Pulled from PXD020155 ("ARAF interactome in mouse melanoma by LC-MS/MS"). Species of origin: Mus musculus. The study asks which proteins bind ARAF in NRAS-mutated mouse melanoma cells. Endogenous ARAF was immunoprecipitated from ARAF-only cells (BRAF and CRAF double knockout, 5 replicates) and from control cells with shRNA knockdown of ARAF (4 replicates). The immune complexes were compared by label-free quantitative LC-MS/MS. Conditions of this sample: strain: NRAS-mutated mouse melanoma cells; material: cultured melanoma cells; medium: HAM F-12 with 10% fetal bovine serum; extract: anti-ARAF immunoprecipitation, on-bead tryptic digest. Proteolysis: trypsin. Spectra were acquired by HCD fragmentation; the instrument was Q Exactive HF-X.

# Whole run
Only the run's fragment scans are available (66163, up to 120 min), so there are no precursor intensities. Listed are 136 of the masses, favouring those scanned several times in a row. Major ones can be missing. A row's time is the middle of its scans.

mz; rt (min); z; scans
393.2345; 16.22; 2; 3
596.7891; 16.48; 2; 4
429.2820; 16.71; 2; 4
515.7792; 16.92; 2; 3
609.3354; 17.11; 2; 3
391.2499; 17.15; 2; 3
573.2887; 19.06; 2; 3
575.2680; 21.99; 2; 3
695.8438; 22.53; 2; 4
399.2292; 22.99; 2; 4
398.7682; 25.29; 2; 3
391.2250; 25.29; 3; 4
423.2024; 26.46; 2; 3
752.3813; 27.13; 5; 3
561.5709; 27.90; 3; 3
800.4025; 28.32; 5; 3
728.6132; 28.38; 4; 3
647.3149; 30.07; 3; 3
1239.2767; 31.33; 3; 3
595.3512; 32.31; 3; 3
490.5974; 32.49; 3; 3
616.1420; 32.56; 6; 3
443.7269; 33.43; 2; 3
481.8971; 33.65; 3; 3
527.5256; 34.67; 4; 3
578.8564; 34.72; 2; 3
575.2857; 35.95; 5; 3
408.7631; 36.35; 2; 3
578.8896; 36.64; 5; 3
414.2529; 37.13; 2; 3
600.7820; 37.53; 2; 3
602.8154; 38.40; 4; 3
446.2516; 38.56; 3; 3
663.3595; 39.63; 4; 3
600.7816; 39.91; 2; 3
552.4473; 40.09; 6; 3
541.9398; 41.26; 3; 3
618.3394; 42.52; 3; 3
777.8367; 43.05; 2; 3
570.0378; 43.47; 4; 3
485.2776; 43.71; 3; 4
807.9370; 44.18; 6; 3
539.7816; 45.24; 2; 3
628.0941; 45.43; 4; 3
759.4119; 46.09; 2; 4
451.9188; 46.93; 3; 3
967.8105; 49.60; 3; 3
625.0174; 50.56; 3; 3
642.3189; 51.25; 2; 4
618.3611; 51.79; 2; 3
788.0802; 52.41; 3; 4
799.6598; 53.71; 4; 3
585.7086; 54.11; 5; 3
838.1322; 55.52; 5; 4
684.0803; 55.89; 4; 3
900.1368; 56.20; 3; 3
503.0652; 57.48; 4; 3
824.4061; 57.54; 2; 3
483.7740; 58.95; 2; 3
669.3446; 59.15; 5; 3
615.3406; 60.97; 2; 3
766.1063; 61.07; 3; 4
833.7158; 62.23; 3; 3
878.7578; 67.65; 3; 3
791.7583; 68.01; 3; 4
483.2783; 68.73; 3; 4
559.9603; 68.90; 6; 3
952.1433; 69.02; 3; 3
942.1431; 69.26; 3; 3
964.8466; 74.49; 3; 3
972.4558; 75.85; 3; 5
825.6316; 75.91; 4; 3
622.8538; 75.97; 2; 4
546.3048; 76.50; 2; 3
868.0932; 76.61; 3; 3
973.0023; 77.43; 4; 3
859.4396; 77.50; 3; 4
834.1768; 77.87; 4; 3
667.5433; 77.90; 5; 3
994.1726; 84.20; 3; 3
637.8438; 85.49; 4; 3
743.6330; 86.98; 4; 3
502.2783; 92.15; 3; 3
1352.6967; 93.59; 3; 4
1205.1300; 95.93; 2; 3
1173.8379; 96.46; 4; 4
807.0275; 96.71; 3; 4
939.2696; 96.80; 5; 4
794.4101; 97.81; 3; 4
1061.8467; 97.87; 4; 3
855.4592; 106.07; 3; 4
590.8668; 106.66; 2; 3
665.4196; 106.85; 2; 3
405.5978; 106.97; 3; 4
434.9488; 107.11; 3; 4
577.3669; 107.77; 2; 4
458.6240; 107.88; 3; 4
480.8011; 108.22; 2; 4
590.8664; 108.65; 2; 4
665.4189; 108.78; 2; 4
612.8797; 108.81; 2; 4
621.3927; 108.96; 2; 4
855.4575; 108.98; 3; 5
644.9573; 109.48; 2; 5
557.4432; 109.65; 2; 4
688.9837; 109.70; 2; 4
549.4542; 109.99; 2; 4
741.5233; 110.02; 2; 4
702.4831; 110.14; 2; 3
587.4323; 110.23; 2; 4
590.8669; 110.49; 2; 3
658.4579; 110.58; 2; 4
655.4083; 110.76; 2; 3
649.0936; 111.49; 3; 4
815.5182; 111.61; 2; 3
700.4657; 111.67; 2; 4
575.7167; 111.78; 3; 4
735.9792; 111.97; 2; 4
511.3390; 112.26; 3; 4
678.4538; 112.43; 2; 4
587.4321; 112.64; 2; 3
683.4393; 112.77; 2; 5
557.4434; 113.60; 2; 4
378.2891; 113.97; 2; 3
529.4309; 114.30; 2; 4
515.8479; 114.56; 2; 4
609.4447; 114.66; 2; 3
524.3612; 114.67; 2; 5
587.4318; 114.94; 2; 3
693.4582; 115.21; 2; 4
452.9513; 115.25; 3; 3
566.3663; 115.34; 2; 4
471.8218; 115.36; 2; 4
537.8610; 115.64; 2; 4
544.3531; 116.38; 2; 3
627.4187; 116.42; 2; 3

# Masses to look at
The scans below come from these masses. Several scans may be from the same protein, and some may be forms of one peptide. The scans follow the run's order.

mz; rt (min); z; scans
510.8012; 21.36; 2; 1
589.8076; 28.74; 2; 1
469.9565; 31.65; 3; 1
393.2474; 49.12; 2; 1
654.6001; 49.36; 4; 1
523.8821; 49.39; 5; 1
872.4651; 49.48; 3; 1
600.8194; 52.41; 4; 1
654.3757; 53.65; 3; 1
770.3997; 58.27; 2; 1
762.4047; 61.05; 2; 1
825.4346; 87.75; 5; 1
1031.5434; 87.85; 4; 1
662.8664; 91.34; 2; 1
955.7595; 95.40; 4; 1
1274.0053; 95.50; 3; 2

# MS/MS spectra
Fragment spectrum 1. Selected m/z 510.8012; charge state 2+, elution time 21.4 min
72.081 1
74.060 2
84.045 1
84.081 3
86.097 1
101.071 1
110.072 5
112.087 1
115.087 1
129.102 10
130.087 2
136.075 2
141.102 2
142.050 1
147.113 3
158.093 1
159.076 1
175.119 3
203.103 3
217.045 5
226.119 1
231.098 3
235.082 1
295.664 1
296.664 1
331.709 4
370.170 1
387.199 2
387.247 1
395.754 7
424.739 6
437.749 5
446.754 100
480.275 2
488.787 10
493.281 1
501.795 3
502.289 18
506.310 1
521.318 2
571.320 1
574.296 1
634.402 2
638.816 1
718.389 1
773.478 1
Possible sequences:
#1 TERLAFRK - 99%
Source protein: Constitutive coactivator of PPAR-gamma-like protein 1 (FAM120A, Q6A0A9)
Peak labels: 74.060 [a(1)]; 84.045 [imm. E-18]; 84.081 [imm. K-17]; 86.097 [imm. L/I]; 112.087 [imm. R-17]; 129.102 [y(1)-18]; 130.087 [y(1)-17]; 147.113 [y(1)]; 203.103 [a(2)]; 231.098 [b(2)]; 370.170 [b(3)-17]; 387.199 [b(3)]; 387.247 [y(6)-17^2+]; 395.754 [y(6)^2+]; 437.749 [b(7)^2+]; 501.795 [p-18^2+]; 502.289 [p-17^2+]; 521.318 [y(4)]; 571.320 [b(5)]; 634.402 [y(5)]; 718.389 [b(6)]; 773.478 [y(6)-17]

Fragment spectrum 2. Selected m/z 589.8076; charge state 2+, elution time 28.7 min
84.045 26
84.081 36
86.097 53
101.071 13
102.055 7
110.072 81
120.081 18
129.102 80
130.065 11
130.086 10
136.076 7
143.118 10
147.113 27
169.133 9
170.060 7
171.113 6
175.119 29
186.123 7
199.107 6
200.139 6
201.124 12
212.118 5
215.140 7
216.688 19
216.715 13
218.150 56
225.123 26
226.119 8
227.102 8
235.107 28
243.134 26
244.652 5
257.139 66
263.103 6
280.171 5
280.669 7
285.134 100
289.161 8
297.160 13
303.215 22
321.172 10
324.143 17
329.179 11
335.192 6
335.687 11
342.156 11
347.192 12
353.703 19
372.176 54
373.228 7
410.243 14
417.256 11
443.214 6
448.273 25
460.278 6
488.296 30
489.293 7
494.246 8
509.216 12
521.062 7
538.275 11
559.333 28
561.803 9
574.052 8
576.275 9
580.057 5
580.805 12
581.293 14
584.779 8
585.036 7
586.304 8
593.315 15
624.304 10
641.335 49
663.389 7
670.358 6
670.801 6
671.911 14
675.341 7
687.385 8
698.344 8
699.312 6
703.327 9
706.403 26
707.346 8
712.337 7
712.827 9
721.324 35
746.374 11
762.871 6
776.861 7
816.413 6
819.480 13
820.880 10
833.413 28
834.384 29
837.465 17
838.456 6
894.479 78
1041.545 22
Possible sequences:
#1 HFGPVPPSQGR - 99%
Source protein: Constitutive coactivator of PPAR-gamma-like protein 1 (FAM120A, Q6A0A9)
Peak labels: 84.045 [imm. Q-17]; 101.071 [imm. Q]; 110.072 [imm. H]; 120.081 [imm. F]; 175.119 [y(1)]; 257.139 [a(2)]; 285.134 [b(2)]; 321.172 [y(6)^2+]; 324.143 [b(3)-18]; 342.156 [b(3)]; 538.275 [b(5)]; 580.805 [p-18^2+]; 581.293 [p-17^2+]; 624.304 [y(6)-17]; 641.335 [y(6)]; 837.465 [y(8)]; 894.479 [y(9)]; 1041.545 [y(10)]

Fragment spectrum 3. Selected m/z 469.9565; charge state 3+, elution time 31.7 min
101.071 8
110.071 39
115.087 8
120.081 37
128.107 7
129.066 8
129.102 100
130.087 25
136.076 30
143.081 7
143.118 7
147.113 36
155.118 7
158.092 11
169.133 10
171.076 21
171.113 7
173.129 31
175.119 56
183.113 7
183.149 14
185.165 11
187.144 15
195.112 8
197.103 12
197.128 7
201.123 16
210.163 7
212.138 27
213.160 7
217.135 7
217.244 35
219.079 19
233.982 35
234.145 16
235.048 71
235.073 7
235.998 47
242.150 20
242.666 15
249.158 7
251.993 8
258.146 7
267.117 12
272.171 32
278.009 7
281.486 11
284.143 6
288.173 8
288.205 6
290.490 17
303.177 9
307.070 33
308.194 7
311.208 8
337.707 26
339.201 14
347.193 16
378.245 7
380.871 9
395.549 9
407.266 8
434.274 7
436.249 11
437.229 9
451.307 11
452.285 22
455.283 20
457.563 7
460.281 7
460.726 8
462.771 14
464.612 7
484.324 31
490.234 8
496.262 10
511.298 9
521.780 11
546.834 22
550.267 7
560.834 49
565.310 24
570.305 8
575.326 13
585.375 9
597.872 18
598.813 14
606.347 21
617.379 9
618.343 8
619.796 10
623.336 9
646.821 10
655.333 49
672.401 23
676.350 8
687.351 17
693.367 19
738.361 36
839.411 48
Possible sequences:
#1 GRPRGVISTPVIR - 99%
Source protein: Constitutive coactivator of PPAR-gamma-like protein 1 (FAM120A, Q6A0A9)
Peak labels: 158.092 [y(1)-17]; 175.119 [y(1)]; 197.103 [b(2)-17]; 234.145 [b(4)^2+]; 242.666 [y(4)^2+]; 288.205 [y(2)]; 434.274 [y(8)-17^2+]; 462.771 [b(9)^2+]; 484.324 [y(4)]; 511.298 [b(10)^2+]; 560.834 [b(11)^2+]; 585.375 [y(5)]; 597.872 [y(11)^2+]; 606.347 [b(6)-17]; 617.379 [b(12)^2+]; 672.401 [y(6)]

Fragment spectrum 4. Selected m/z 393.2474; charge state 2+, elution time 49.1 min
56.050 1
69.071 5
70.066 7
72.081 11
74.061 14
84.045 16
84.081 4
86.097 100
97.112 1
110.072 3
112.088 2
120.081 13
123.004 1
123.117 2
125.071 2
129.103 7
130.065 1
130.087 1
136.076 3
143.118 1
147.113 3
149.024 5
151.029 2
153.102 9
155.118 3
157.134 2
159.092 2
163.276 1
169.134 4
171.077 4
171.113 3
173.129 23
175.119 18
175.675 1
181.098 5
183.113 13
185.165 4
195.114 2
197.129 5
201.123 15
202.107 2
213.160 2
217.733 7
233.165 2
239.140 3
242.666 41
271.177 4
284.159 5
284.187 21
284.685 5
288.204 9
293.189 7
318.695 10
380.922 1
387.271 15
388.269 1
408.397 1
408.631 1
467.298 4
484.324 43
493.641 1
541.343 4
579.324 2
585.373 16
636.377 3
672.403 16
Against scan 3, the neutral mass is about 622.37 Da lighter. Shared peaks include scan 3's y(1), y(2), y(4), y(4)^2+, y(5) and y(6).
Possible sequences:
#1 ISTPVIR - 99%
Source protein: Constitutive coactivator of PPAR-gamma-like protein 1 (FAM120A, Q6A0A9)
Peak labels: 70.066 [imm. P]; 72.081 [imm. V]; 74.061 [imm. T]; 86.097 [imm. L/I]; 112.088 [imm. R-17]; 169.134 [internal-PV-28]; 173.129 [a(2)]; 175.119 [y(1)]; 183.113 [b(2)-18]; 185.165 [internal-VI-28]; 197.129 [internal-PV]; 201.123 [b(2)]; 213.160 [internal-VI]; 242.666 [y(4)^2+]; 271.177 [y(2)-17]; 284.159 [b(3)-18]; 284.187 [y(5)-18^2+]; 288.204 [y(2)]; 293.189 [y(5)^2+]; 387.271 [y(3)]; 467.298 [y(4)-17]; 484.324 [y(4)]; 585.373 [y(5)]; 672.403 [y(6)]

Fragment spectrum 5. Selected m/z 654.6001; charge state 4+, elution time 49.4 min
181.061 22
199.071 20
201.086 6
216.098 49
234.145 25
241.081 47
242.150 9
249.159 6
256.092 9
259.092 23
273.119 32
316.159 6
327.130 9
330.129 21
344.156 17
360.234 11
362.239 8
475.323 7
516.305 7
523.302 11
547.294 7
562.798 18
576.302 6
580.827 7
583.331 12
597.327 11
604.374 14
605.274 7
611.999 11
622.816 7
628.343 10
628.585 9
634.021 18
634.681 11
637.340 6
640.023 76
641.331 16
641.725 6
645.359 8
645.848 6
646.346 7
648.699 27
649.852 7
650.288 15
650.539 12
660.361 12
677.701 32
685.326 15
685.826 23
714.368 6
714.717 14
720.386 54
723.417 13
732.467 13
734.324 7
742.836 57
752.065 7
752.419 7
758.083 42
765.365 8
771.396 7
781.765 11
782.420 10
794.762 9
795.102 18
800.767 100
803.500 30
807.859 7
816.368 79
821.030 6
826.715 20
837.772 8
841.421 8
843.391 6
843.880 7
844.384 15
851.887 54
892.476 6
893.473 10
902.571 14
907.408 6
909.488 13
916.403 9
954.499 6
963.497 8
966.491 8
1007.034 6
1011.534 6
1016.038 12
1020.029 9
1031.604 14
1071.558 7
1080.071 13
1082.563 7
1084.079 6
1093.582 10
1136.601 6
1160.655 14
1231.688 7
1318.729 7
Possible sequences:
#1 SQGAIQGRPPYAASAEEVAKELKSK - 99%
Source protein: Constitutive coactivator of PPAR-gamma-like protein 1 (FAM120A, Q6A0A9)
Peak labels: 199.071 [b(2)-17]; 216.098 [b(2)]; 234.145 [y(2)]; 242.150 [internal-GAI]; 256.092 [b(3)-17]; 273.119 [b(3)]; 316.159 [a(4)]; 327.130 [b(4)-17]; 330.129 [internal-AEE]; 344.156 [b(4)]; 362.239 [y(3)]; 475.323 [y(4)]; 516.305 [y(9)^2+]; 580.827 [y(10)^2+]; 604.374 [y(5)]; 677.701 [y(19)^3+]; 714.368 [b(21)^3+]; 720.386 [y(20)^3+]; 732.467 [y(6)]; 752.065 [b(22)^3+]; 758.083 [y(21)^3+]; 781.765 [y(22)^3+]; 794.762 [b(23)^3+]; 795.102 [b(23)^3+ 13C]; 800.767 [y(23)^3+]; 803.500 [y(7)]; 902.571 [y(8)]; 909.488 [y(17)^2+]; 1007.034 [y(19)-18^2+]; 1016.038 [y(19)^2+]; 1031.604 [y(9)]; 1071.558 [y(20)-17^2+]; 1080.071 [y(20)^2+]; 1136.601 [y(21)^2+]; 1160.655 [y(10)]; 1231.688 [y(11)]; 1318.729 [y(12)]

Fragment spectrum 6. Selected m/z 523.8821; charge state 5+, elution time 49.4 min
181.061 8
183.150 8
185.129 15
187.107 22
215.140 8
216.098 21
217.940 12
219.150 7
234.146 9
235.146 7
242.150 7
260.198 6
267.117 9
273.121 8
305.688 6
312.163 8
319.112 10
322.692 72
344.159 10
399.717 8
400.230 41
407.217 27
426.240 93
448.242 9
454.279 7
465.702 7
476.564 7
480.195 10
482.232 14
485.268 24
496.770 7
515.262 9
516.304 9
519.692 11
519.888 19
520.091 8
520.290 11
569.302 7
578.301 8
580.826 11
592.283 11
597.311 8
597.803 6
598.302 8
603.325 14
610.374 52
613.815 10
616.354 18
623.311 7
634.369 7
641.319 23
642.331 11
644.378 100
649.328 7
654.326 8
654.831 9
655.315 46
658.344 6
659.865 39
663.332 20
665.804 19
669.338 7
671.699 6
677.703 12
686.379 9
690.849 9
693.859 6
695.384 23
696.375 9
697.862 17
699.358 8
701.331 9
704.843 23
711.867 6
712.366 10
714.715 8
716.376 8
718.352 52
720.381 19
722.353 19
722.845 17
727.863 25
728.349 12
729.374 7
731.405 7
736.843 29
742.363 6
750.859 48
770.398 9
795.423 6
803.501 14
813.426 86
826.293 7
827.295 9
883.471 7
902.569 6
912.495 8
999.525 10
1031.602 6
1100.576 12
Same neutral mass as scan 5, at another charge and at about the same time. Recurring here: that scan's y(2), y(7), y(8), y(9), y(9)^2+, y(10)^2+, y(19)^3+ and y(20)^3+.
Possible sequences:
#1 SQGAIQGRPPYAASAEEVAKELKSK - 99%
Source protein: Constitutive coactivator of PPAR-gamma-like protein 1 (FAM120A, Q6A0A9)
Peak labels: 216.098 [b(2)]; 234.146 [y(2)]; 273.121 [b(3)]; 344.159 [b(4)]; 399.717 [b(8)^2+]; 448.242 [b(9)^2+]; 496.770 [b(10)^2+]; 516.304 [y(9)^2+]; 569.302 [b(11)-18^2+]; 578.301 [b(11)^2+]; 580.826 [y(10)^2+]; 613.815 [b(12)^2+]; 616.354 [y(11)^2+]; 642.331 [b(7)]; 649.328 [b(13)^2+]; 659.865 [y(12)^2+]; 677.703 [y(19)^3+]; 686.379 [y(13)-18^2+]; 695.384 [y(13)^2+]; 720.381 [y(20)^3+]; 803.501 [y(7)]; 902.569 [y(8)]; 1031.602 [y(9)]
Looks chimeric with: LAASQTSVPFDHLGK/3 at m/z 524.28, with 185.129 [b(2)]; 454.279 [y(4)]; 716.376 [y(6)]; 813.426 [y(7)]; 912.495 [y(8)]; 999.525 [y(9)]; 1100.576 [y(10)]

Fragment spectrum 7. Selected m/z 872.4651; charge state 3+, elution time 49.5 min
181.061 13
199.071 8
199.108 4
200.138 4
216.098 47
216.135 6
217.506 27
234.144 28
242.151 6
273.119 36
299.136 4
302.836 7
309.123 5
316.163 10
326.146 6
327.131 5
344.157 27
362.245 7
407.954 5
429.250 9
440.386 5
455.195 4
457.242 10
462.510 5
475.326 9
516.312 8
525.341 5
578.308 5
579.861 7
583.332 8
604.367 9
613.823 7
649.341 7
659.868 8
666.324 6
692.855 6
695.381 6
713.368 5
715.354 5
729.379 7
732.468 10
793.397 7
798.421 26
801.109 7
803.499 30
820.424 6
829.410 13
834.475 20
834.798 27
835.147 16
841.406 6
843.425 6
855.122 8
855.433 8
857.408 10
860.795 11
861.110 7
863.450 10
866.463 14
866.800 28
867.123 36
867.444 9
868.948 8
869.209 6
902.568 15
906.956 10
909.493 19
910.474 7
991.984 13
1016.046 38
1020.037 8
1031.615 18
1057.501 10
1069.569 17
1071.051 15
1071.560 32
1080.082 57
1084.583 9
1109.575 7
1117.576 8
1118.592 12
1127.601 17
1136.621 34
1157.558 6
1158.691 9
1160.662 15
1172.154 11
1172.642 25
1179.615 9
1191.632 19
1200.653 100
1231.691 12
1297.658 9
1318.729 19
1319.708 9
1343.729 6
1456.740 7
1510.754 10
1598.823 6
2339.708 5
Same neutral mass as scan 6, in a different charge state and at about the same time. Recurring here: that scan's b(13)^2+, y(2), y(7), y(8), y(9), y(9)^2+, y(12)^2+ and y(13)^2+.
Possible sequences:
#1 SQGAIQGRPPYAASAEEVAKELKSK - 99%
Source protein: Constitutive coactivator of PPAR-gamma-like protein 1 (FAM120A, Q6A0A9)
Peak labels: 199.071 [b(2)-17]; 200.138 [internal-AK]; 216.098 [b(2)]; 216.135 [y(2)-18]; 234.144 [y(2)]; 242.151 [internal-IQ]; 273.119 [b(3)]; 316.163 [a(4)]; 326.146 [b(4)-18]; 327.131 [b(4)-17]; 344.157 [b(4)]; 362.245 [y(3)]; 429.250 [a(5)]; 457.242 [b(5)]; 475.326 [y(4)]; 516.312 [y(9)^2+]; 578.308 [b(11)^2+]; 604.367 [y(5)]; 613.823 [b(12)^2+]; 649.341 [b(13)^2+]; 659.868 [y(12)^2+]; 692.855 [b(14)^2+]; 695.381 [y(13)^2+]; 732.468 [y(6)]; 798.421 [b(8)]; 803.499 [y(7)]; 857.408 [b(17)^2+]; 866.463 [p-18^3+]; 866.800 [p-17^3+]; 902.568 [y(8)]; 906.956 [b(18)^2+]; 909.493 [y(17)^2+]; 1016.046 [y(19)^2+]; 1031.615 [y(9)]; 1071.051 [b(21)^2+]; 1071.560 [y(20)-17^2+]; 1080.082 [y(20)^2+]; 1118.592 [b(22)-18^2+]; 1127.601 [y(21)-18^2+]; 1136.621 [y(21)^2+]; 1160.662 [y(10)]; 1172.154 [y(22)^2+]; 1191.632 [b(23)^2+]; 1200.653 [y(23)^2+]; 1231.691 [y(11)]; 1297.658 [b(13)]; 1318.729 [y(12)]

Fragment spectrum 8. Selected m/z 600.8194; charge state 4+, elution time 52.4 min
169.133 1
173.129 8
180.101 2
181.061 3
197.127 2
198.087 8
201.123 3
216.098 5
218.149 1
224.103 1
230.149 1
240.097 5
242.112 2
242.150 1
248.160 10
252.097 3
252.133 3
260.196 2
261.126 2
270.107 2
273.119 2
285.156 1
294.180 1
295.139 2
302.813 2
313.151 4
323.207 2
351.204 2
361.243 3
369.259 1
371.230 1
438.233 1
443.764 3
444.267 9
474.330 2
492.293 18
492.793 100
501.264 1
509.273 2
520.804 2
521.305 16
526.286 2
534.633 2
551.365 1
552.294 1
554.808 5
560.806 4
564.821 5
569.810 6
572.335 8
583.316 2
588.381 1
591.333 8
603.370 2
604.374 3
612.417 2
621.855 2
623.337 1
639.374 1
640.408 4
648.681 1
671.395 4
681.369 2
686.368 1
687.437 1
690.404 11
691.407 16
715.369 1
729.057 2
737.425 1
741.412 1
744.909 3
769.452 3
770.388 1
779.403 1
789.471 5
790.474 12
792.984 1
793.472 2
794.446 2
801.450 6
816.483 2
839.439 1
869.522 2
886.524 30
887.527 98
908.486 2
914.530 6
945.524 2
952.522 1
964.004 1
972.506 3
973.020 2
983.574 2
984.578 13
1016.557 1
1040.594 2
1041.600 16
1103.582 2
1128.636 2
Against scan 5, the neutral mass is about 215.12 Da lighter. The peaks in common include scan 5's b(2) and b(3). Shifted by that mass: that scan's y(4) to 260.196 (y(2) here), y(7) to 588.381 (y(5) here), y(8) to 687.437 (y(6) here), y(9) to 816.483 (y(7) here), y(10) to 945.524 (y(8) here).
Possible sequences:
#1 SQGAIQGRPPYAASAEEVAKELK - 90%
Source protein: Constitutive coactivator of PPAR-gamma-like protein 1 (FAM120A, Q6A0A9)
Peak labels: 198.087 [b(2)-18]; 216.098 [b(2)]; 260.196 [y(2)]; 273.119 [b(3)]; 371.230 [y(3)-18]; 552.294 [y(10)^2+]; 588.381 [y(5)]; 623.337 [y(12)^2+]; 648.681 [y(18)^3+]; 686.368 [y(19)^3+]; 687.437 [y(6)]; 729.057 [y(21)^3+]; 816.483 [y(7)]; 908.486 [y(17)^2+]; 945.524 [y(8)]; 964.004 [y(18)-17^2+]; 972.506 [y(18)^2+]; 1016.557 [y(9)]; 1103.582 [y(10)]

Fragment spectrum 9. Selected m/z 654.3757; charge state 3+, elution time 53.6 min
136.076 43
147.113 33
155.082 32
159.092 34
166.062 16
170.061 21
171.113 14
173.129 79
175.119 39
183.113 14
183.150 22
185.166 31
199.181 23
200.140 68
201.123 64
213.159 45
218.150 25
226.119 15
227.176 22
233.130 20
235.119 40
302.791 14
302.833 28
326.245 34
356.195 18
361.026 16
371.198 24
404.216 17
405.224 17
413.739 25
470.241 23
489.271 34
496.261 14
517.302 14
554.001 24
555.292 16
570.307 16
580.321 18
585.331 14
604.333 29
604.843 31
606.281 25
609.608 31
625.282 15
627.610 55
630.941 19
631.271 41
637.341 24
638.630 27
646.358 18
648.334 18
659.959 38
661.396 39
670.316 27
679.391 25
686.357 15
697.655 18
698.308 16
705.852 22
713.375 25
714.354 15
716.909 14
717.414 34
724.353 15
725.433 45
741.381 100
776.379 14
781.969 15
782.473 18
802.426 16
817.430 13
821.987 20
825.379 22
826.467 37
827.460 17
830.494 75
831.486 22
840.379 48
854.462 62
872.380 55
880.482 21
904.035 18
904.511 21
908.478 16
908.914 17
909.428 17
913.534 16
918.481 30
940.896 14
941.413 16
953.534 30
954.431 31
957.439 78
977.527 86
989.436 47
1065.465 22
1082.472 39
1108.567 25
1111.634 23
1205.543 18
Possible sequences:
#1 GPFPLQVVSVGGPAR(me)GRPR - 15%
#2 GPFPLQVVSVGGPARGR(me)PR - 15%
Source protein: Constitutive coactivator of PPAR-gamma-like protein 1 (FAM120A, Q6A0A9), if the peptide is right
Peak labels under the best match: 155.082 [b(2)]; 175.119 [y(1)]; 554.001 [y(16)^3+]; 661.396 [y(13)^2+]; 716.909 [y(14)-17^2+]; 725.433 [y(14)^2+]; 781.969 [y(15)^2+]; 782.473 [y(15)^2+ 13C]; 821.987 [y(16)-17^2+]; 830.494 [y(16)^2+]; 904.035 [y(17)^2+]; 908.478 [b(9)-17]

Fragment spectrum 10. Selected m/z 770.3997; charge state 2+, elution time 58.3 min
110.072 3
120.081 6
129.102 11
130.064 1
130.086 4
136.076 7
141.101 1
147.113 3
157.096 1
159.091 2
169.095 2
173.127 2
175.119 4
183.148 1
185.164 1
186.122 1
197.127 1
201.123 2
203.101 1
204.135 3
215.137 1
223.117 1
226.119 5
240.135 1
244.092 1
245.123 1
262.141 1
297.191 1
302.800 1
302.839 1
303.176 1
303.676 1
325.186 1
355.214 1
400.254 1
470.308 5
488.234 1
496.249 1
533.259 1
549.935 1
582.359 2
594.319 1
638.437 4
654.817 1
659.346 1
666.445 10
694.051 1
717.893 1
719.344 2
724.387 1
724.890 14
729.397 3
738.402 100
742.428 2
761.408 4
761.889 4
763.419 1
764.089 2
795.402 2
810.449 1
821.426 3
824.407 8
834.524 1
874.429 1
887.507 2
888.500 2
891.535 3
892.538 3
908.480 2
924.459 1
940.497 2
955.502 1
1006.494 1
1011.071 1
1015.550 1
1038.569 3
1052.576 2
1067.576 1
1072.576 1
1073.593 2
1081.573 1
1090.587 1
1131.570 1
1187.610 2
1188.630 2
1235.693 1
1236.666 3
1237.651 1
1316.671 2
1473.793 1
Possible sequences:
#1 M(ox)RQSILEGLSFSR - 90%
Source protein: Constitutive coactivator of PPAR-gamma-like protein 1 (FAM120A, Q6A0A9)
Peak labels: 120.081 [imm. F]; 175.119 [y(1)]; 245.123 [y(2)-17]; 496.249 [y(4)]; 738.402 [p-64^2+]; 761.408 [p-18^2+]; 761.889 [p-17^2+]; 795.402 [y(7)]; 810.449 [b(7)-64]; 874.429 [b(7)]; 908.480 [y(8)]; 1067.576 [b(10)-64]; 1090.587 [y(10)-18]; 1131.570 [b(10)]; 1236.666 [y(11)]

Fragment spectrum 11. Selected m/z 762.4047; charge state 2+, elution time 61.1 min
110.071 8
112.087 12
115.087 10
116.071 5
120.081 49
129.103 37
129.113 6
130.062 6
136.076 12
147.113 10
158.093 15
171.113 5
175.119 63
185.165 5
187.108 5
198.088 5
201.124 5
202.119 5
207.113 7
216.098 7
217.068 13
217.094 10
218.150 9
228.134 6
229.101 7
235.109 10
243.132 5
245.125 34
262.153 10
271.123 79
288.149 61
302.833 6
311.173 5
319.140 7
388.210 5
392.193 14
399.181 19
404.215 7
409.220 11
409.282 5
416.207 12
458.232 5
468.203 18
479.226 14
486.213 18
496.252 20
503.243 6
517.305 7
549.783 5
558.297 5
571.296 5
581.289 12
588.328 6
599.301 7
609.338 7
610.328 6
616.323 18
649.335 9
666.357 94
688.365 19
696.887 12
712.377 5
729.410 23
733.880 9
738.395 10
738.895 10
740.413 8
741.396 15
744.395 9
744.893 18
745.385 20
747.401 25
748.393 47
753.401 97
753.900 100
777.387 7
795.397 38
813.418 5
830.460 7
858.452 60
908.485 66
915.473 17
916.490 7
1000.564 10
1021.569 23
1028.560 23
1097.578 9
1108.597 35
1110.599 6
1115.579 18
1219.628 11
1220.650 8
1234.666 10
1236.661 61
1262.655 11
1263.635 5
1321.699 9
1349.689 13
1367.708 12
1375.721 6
Relative to scan 10, the neutral mass is about 15.99 Da lighter. Shared peaks include that scan's y(1), y(4), y(7), y(8) and y(11). Moved by the same mass: scan 10's b(7) to 858.452, b(10) to 1115.579.
Possible sequences:
#1 MRQSILEGLSFSR - 99%
Source protein: Constitutive coactivator of PPAR-gamma-like protein 1 (FAM120A, Q6A0A9)
Peak labels: 112.087 [imm. R-17]; 120.081 [imm. F]; 129.113 [imm. R]; 158.093 [y(1)-17]; 171.113 [internal-GL]; 175.119 [y(1)]; 198.088 [internal-QS-18]; 201.124 [internal-SI]; 207.113 [internal-SF-28]; 216.098 [internal-QS]; 235.109 [internal-SF]; 243.132 [internal-LE]; 245.125 [y(2)-17]; 262.153 [y(2)]; 271.123 [b(2)-17]; 288.149 [b(2)]; 388.210 [a(3)]; 392.193 [y(3)-17]; 399.181 [b(3)-17]; 409.220 [y(3)]; 416.207 [b(3)]; 479.226 [y(4)-17]; 486.213 [b(4)-17]; 496.252 [y(4)]; 503.243 [b(4)]; 549.783 [b(10)-17^2+]; 558.297 [b(10)^2+]; 588.328 [a(5)]; 599.301 [b(5)-17]; 609.338 [y(5)]; 610.328 [y(11)-17^2+]; 616.323 [b(5)]; 649.335 [y(6)-17]; 666.357 [y(6)]; 688.365 [y(12)-17^2+]; 696.887 [y(12)^2+]; 712.377 [b(6)-17]; 729.410 [b(6)]; 753.401 [p-18^2+]; 753.900 [p-17^2+]; 777.387 [y(7)-18]; 795.397 [y(7)]; 830.460 [a(7)]; 858.452 [b(7)]; 908.485 [y(8)]; 915.473 [b(8)]; 1000.564 [a(9)]; 1021.569 [y(9)]; 1028.560 [b(9)]; 1097.578 [b(10)-18]; 1108.597 [y(10)]; 1115.579 [b(10)]; 1219.628 [y(11)-17]; 1234.666 [a(11)]; 1236.661 [y(11)]; 1262.655 [b(11)]; 1321.699 [a(12)]; 1349.689 [b(12)]; 1375.721 [y(12)-17]

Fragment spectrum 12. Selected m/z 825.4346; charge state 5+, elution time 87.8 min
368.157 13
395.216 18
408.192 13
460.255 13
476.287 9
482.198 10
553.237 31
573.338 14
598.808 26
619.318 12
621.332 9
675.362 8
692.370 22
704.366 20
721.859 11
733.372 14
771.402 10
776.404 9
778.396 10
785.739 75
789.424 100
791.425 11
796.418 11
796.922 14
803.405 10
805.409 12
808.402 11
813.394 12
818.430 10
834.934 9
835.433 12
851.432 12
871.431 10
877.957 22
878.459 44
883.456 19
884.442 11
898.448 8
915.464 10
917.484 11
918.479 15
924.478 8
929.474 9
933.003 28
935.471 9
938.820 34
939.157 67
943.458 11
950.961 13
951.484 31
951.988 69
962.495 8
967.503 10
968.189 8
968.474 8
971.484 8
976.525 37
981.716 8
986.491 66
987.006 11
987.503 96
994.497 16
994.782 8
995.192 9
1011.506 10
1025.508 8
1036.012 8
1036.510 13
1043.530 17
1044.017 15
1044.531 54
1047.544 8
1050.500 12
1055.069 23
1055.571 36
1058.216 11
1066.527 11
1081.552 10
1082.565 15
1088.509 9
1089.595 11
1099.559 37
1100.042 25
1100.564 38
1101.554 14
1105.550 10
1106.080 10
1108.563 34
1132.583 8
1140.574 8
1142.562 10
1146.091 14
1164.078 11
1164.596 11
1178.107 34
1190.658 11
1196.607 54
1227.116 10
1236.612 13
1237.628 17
Possible sequences:
#1 M(ox)RQSILEGLSFSRQNHPLPFPPPPALPFYPASVYPR - 90%
Source protein: Constitutive coactivator of PPAR-gamma-like protein 1 (FAM120A, Q6A0A9)
Peak labels: 395.216 [y(7)^2+]; 408.192 [internal-PFY]; 460.255 [internal-PPPPA]; 476.287 [internal-PPPAL]; 573.338 [internal-PPPPAL]; 598.808 [y(10)^2+]; 621.332 [y(5)]; 692.370 [y(6)]; 704.366 [b(18)^3+]; 771.402 [y(7)-18]; 785.739 [b(20)^3+]; 789.424 [y(7)]; 935.471 [y(8)-17]; 938.820 [b(25)^3+]; 939.157 [b(25)^3+ 13C]; 950.961 [b(16)^2+]; 976.525 [b(26)^3+]; 1044.531 [b(9)]; 1047.544 [b(18)-17^2+]; 1055.069 [y(19)-17^2+]; 1055.571 [y(19)-17^2+ 13C]; 1081.552 [y(9)-18]; 1099.559 [y(9)]; 1100.564 [y(9) 13C]; 1164.596 [y(31)^3+]; 1178.107 [b(20)^2+]; 1196.607 [y(10)]

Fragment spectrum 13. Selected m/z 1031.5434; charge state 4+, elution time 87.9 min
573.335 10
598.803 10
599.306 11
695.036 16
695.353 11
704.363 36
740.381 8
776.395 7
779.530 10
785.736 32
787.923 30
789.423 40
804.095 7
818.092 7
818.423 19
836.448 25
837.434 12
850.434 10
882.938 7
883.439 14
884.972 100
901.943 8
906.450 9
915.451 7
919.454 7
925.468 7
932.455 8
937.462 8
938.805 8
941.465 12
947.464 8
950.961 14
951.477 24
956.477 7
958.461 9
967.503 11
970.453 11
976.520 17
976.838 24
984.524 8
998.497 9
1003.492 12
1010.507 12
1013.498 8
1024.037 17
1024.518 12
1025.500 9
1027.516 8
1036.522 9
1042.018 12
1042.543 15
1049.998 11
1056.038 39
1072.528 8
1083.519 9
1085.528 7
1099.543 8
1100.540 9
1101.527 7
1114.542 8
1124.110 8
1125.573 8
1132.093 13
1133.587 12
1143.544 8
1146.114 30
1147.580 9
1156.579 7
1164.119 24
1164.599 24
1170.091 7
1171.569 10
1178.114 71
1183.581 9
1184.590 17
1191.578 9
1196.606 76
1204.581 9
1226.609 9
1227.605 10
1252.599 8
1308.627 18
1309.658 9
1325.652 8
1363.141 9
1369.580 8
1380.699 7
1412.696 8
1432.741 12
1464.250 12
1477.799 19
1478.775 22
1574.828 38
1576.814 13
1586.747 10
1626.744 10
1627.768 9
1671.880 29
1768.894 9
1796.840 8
The same neutral mass as scan 12, at another charge and at about the same time. The peaks in common include that scan's b(20)^3+, b(25)^3+, b(26)^3+, y(7), y(9), y(10), y(10)^2+ and y(31)^3+.
Possible sequences:
#1 M(ox)RQSILEGLSFSRQNHPLPFPPPPALPFYPASVYPR - 90%
Source protein: Constitutive coactivator of PPAR-gamma-like protein 1 (FAM120A, Q6A0A9)
Peak labels: 573.335 [internal-PPPPAL]; 598.803 [y(10)^2+]; 599.306 [y(10)^2+ 13C]; 704.363 [b(18)^3+]; 785.736 [b(20)^3+]; 787.923 [y(14)^2+]; 789.423 [y(7)]; 818.092 [b(21)^3+]; 818.423 [b(21)^3+ 13C]; 836.448 [y(15)^2+]; 850.434 [b(22)^3+]; 884.972 [y(16)^2+]; 938.805 [b(25)^3+]; 950.961 [b(16)^2+]; 976.520 [b(26)^3+]; 1027.516 [b(9)-17]; 1056.038 [b(18)^2+]; 1099.543 [y(9)]; 1100.540 [y(9) 13C]; 1114.542 [b(10)-17]; 1164.599 [y(31)^3+]; 1178.114 [b(20)^2+]; 1196.606 [y(10)]; 1226.609 [b(21)^2+]; 1464.250 [b(26)^2+]; 1477.799 [y(13)]; 1574.828 [y(14)]; 1671.880 [y(15)]

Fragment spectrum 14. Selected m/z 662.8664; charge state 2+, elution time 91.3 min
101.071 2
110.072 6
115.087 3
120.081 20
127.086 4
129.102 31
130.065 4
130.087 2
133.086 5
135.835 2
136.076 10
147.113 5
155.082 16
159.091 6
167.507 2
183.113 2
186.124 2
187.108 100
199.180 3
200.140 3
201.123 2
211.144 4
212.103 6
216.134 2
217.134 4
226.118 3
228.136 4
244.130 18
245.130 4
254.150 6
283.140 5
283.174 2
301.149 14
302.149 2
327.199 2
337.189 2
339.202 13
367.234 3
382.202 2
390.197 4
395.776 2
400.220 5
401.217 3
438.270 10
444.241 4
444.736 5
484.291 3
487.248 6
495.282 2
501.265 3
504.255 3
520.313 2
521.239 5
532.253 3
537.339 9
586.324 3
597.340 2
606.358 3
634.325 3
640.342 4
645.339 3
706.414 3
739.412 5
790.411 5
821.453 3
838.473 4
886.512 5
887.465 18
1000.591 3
Possible sequences:
#1 GPFPLQVVSVGGPA - 99%
Source protein: Constitutive coactivator of PPAR-gamma-like protein 1 (FAM120A, Q6A0A9)
Peak labels: 101.071 [imm. Q]; 120.081 [imm. F]; 127.086 [a(2)]; 155.082 [b(2)]; 187.108 [y(2)]; 200.140 [internal-QV-28]; 211.144 [internal-PL]; 212.103 [internal-GGP]; 217.134 [internal-PF-28]; 226.118 [y(3)-18]; 228.136 [internal-QV]; 244.130 [y(3)]; 245.130 [internal-PF]; 283.140 [y(4)-18]; 301.149 [y(4)]; 302.149 [b(3)]; 339.202 [internal-PLQ]; 400.220 [y(5)]; 438.270 [internal-PLQV]; 487.248 [y(6)]; 537.339 [internal-PLQVV]; 586.324 [y(7)]; 640.342 [b(6)]; 739.412 [b(7)]; 821.453 [b(8)-17]; 838.473 [b(8)]

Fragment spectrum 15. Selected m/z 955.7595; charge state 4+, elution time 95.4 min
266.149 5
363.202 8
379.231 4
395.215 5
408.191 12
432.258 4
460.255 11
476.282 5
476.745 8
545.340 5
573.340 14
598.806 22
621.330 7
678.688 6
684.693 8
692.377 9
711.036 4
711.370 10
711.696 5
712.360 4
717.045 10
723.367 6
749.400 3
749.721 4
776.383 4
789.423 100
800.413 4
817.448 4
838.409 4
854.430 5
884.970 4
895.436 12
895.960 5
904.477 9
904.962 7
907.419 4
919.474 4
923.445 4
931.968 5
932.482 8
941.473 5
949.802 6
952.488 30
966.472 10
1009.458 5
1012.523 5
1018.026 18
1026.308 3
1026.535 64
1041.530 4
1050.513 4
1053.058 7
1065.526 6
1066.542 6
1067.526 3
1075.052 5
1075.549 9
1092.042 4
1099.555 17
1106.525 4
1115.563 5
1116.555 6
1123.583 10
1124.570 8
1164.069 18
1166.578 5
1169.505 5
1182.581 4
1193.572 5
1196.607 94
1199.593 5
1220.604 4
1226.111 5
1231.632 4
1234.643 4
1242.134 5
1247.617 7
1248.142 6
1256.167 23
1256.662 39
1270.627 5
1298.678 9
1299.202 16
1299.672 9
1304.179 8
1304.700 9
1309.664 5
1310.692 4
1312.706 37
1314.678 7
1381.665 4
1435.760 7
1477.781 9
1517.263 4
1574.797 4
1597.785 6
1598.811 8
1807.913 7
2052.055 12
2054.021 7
Against scan 12, the neutral mass is about 303.13 Da lighter. Shared peaks include that scan's y(5), y(6), y(7), y(7)^2+, y(9), y(10) and y(10)^2+. Moved by the same mass, divided by the ion's charge: that scan's b(20)^2+ to 1026.535 (b(18)^2+ here), b(20)^3+ to 684.693 (b(18)^3+ here).
Possible sequences:
#1 QSILEGLSFSRQNHPLPFPPPPALPFYPASVYPR - 90%
Source protein: Constitutive coactivator of PPAR-gamma-like protein 1 (FAM120A, Q6A0A9)
Peak labels: 266.149 [internal-PPA]; 363.202 [internal-PPPA]; 379.231 [internal-PPAL]; 395.215 [y(7)^2+]; 408.191 [internal-PFY]; 460.255 [internal-PPPPA]; 476.282 [internal-PPPAL]; 476.745 [y(8)^2+]; 573.340 [internal-PPPPAL]; 598.806 [y(10)^2+]; 621.330 [y(5)]; 684.693 [b(18)^3+]; 692.377 [y(6)]; 717.045 [b(19)^3+]; 749.400 [b(20)^3+]; 789.423 [y(7)]; 884.970 [y(16)^2+]; 895.960 [b(16)-17^2+]; 904.477 [b(16)^2+]; 952.488 [y(8)]; 1018.026 [b(18)-17^2+]; 1026.535 [b(18)^2+]; 1066.542 [b(19)-17^2+]; 1075.052 [b(19)^2+]; 1075.549 [b(19)^2+ 13C]; 1099.555 [y(9)]; 1123.583 [b(20)^2+]; 1196.607 [y(10)]; 1256.167 [b(23)^2+]; 1256.662 [b(23)^2+ 13C]; 1304.179 [b(24)-17^2+]; 1312.706 [b(24)^2+]; 1477.781 [y(13)]; 1597.785 [b(14)]; 1807.913 [b(16)]; 2052.055 [b(18)]

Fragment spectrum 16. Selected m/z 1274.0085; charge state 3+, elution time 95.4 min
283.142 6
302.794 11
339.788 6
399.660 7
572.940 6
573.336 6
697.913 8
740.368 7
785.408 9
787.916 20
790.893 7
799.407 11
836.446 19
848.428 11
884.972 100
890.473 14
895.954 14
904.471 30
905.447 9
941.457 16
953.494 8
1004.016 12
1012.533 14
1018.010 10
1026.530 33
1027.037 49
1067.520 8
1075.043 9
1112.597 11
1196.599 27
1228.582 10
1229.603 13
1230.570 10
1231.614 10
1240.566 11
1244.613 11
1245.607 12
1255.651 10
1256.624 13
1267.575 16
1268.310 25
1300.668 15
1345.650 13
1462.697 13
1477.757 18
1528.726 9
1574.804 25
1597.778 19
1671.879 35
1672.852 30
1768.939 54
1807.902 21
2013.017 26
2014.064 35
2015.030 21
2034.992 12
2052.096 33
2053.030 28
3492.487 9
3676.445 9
The same neutral mass as scan 15, at another charge and at about the same time. Shared peaks include that scan's b(16), b(16)^2+, b(18), b(18)^2+, b(19)^2+, y(10), y(13) and y(16)^2+.
Possible sequences:
#1 QSILEGLSFSRQNHPLPFPPPPALPFYPASVYPR - 60%
Source protein: Constitutive coactivator of PPAR-gamma-like protein 1 (FAM120A, Q6A0A9), if the peptide is right
Peak labels: 573.336 [internal-PPPPAL]; 787.916 [y(14)^2+]; 790.893 [b(14)-17^2+]; 799.407 [b(14)^2+]; 836.446 [y(15)^2+]; 884.972 [y(16)^2+]; 895.954 [b(16)-17^2+]; 904.471 [b(16)^2+]; 1018.010 [b(18)-17^2+]; 1026.530 [b(18)^2+]; 1027.037 [b(18)^2+ 13C]; 1075.043 [b(19)^2+]; 1196.599 [y(10)]; 1268.310 [p-17^3+]; 1477.757 [y(13)]; 1574.804 [y(14)]; 1597.778 [b(14)]; 1671.879 [y(15)]; 1768.939 [y(16)]; 1807.902 [b(16)]; 2013.017 [y(18)]; 2034.992 [b(18)-17]; 2052.096 [b(18)]

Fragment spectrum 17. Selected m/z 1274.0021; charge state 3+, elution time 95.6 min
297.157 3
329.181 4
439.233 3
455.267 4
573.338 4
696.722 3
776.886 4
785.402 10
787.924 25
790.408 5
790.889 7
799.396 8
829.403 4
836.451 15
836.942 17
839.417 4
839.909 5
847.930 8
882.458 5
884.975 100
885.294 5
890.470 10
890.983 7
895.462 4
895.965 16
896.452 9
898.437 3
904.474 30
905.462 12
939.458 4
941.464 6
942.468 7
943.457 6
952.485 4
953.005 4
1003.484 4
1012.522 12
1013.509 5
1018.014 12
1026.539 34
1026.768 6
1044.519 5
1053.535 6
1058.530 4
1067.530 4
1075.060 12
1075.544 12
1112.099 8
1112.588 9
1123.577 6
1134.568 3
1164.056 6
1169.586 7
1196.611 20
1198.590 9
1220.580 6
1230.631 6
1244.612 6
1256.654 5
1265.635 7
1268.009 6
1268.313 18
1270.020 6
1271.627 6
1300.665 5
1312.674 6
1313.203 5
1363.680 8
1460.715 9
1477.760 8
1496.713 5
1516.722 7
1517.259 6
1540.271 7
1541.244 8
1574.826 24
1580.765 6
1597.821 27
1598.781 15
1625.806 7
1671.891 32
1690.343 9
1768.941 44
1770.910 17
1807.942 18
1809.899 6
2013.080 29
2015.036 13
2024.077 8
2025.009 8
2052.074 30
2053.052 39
The same neutral mass as scan 15, at another charge and at about the same time. Recurring here: that scan's b(18), b(18)^2+, b(19)^2+, b(20)^2+, y(8), y(10), y(13) and y(16)^2+.
Possible sequences:
#1 QSILEGLSFSRQNHPLPFPPPPALPFYPASVYPR - 90%
Source protein: Constitutive coactivator of PPAR-gamma-like protein 1 (FAM120A, Q6A0A9)
Peak labels: 329.181 [b(3)]; 439.233 [internal-PFPP]; 455.267 [internal-PLPF]; 573.338 [internal-PPPPAL]; 787.924 [y(14)^2+]; 790.408 [b(14)-18^2+]; 790.889 [b(14)-17^2+]; 799.396 [b(14)^2+]; 836.451 [y(15)^2+]; 839.417 [b(15)-17^2+]; 847.930 [b(15)^2+]; 884.975 [y(16)^2+]; 895.462 [b(16)-18^2+]; 895.965 [b(16)-17^2+]; 904.474 [b(16)^2+]; 952.485 [y(8)]; 953.005 [b(17)^2+]; 1018.014 [b(18)-17^2+]; 1026.539 [b(18)^2+]; 1044.519 [b(10)-18]; 1075.060 [b(19)^2+]; 1112.099 [y(20)^2+]; 1123.577 [b(20)^2+]; 1196.611 [y(10)]; 1268.009 [p-18^3+]; 1268.313 [p-17^3+]; 1363.680 [y(12)-17]; 1477.760 [y(13)]; 1540.271 [y(27)^2+]; 1574.826 [y(14)]; 1580.765 [b(14)-17]; 1597.821 [b(14)]; 1671.891 [y(15)]; 1768.941 [y(16)]; 1807.942 [b(16)]; 2013.080 [y(18)]; 2024.077 [a(18)]; 2052.074 [b(18)]

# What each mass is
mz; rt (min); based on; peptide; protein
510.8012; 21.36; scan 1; TERLAFRK; FAM120A
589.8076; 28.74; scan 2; HFGPVPPSQGR; FAM120A
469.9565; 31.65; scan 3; GRPRGVISTPVIR; FAM120A
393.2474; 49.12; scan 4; ISTPVIR; FAM120A
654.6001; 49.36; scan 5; SQGAIQGRPPYAASAEEVAKELKSK; FAM120A
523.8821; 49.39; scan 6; SQGAIQGRPPYAASAEEVAKELKSK; FAM120A
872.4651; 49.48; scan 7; SQGAIQGRPPYAASAEEVAKELKSK; FAM120A
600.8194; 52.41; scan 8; SQGAIQGRPPYAASAEEVAKELK; FAM120A
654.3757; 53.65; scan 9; GPFPLQVVSVGGPAR(me)GRPR (only a guess); FAM120A, if the peptide is right
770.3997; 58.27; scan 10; M(ox)RQSILEGLSFSR; FAM120A
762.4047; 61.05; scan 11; MRQSILEGLSFSR; FAM120A
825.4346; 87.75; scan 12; M(ox)RQSILEGLSFSRQNHPLPFPPPPALPFYPASVYPR; FAM120A
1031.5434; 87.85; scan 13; M(ox)RQSILEGLSFSRQNHPLPFPPPPALPFYPASVYPR; FAM120A
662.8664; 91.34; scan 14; GPFPLQVVSVGGPA; FAM120A
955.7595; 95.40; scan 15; QSILEGLSFSRQNHPLPFPPPPALPFYPASVYPR; FAM120A
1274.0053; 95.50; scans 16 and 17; QSILEGLSFSRQNHPLPFPPPPALPFYPASVYPR; FAM120A

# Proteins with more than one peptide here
- Scans 1, 2, 3, 4, 5, 6, 7, 8, 10, 11, 12, 13, 14, 15 and 17: 10 peptides of Constitutive coactivator of PPAR-gamma-like protein 1 (FAM120A, Q6A0A9). These scans cover residues 621-628, 836-882, 966-979, 981-993 and 1008-1032 of its 1112 residues. Scans 9 and 16 may belong here too.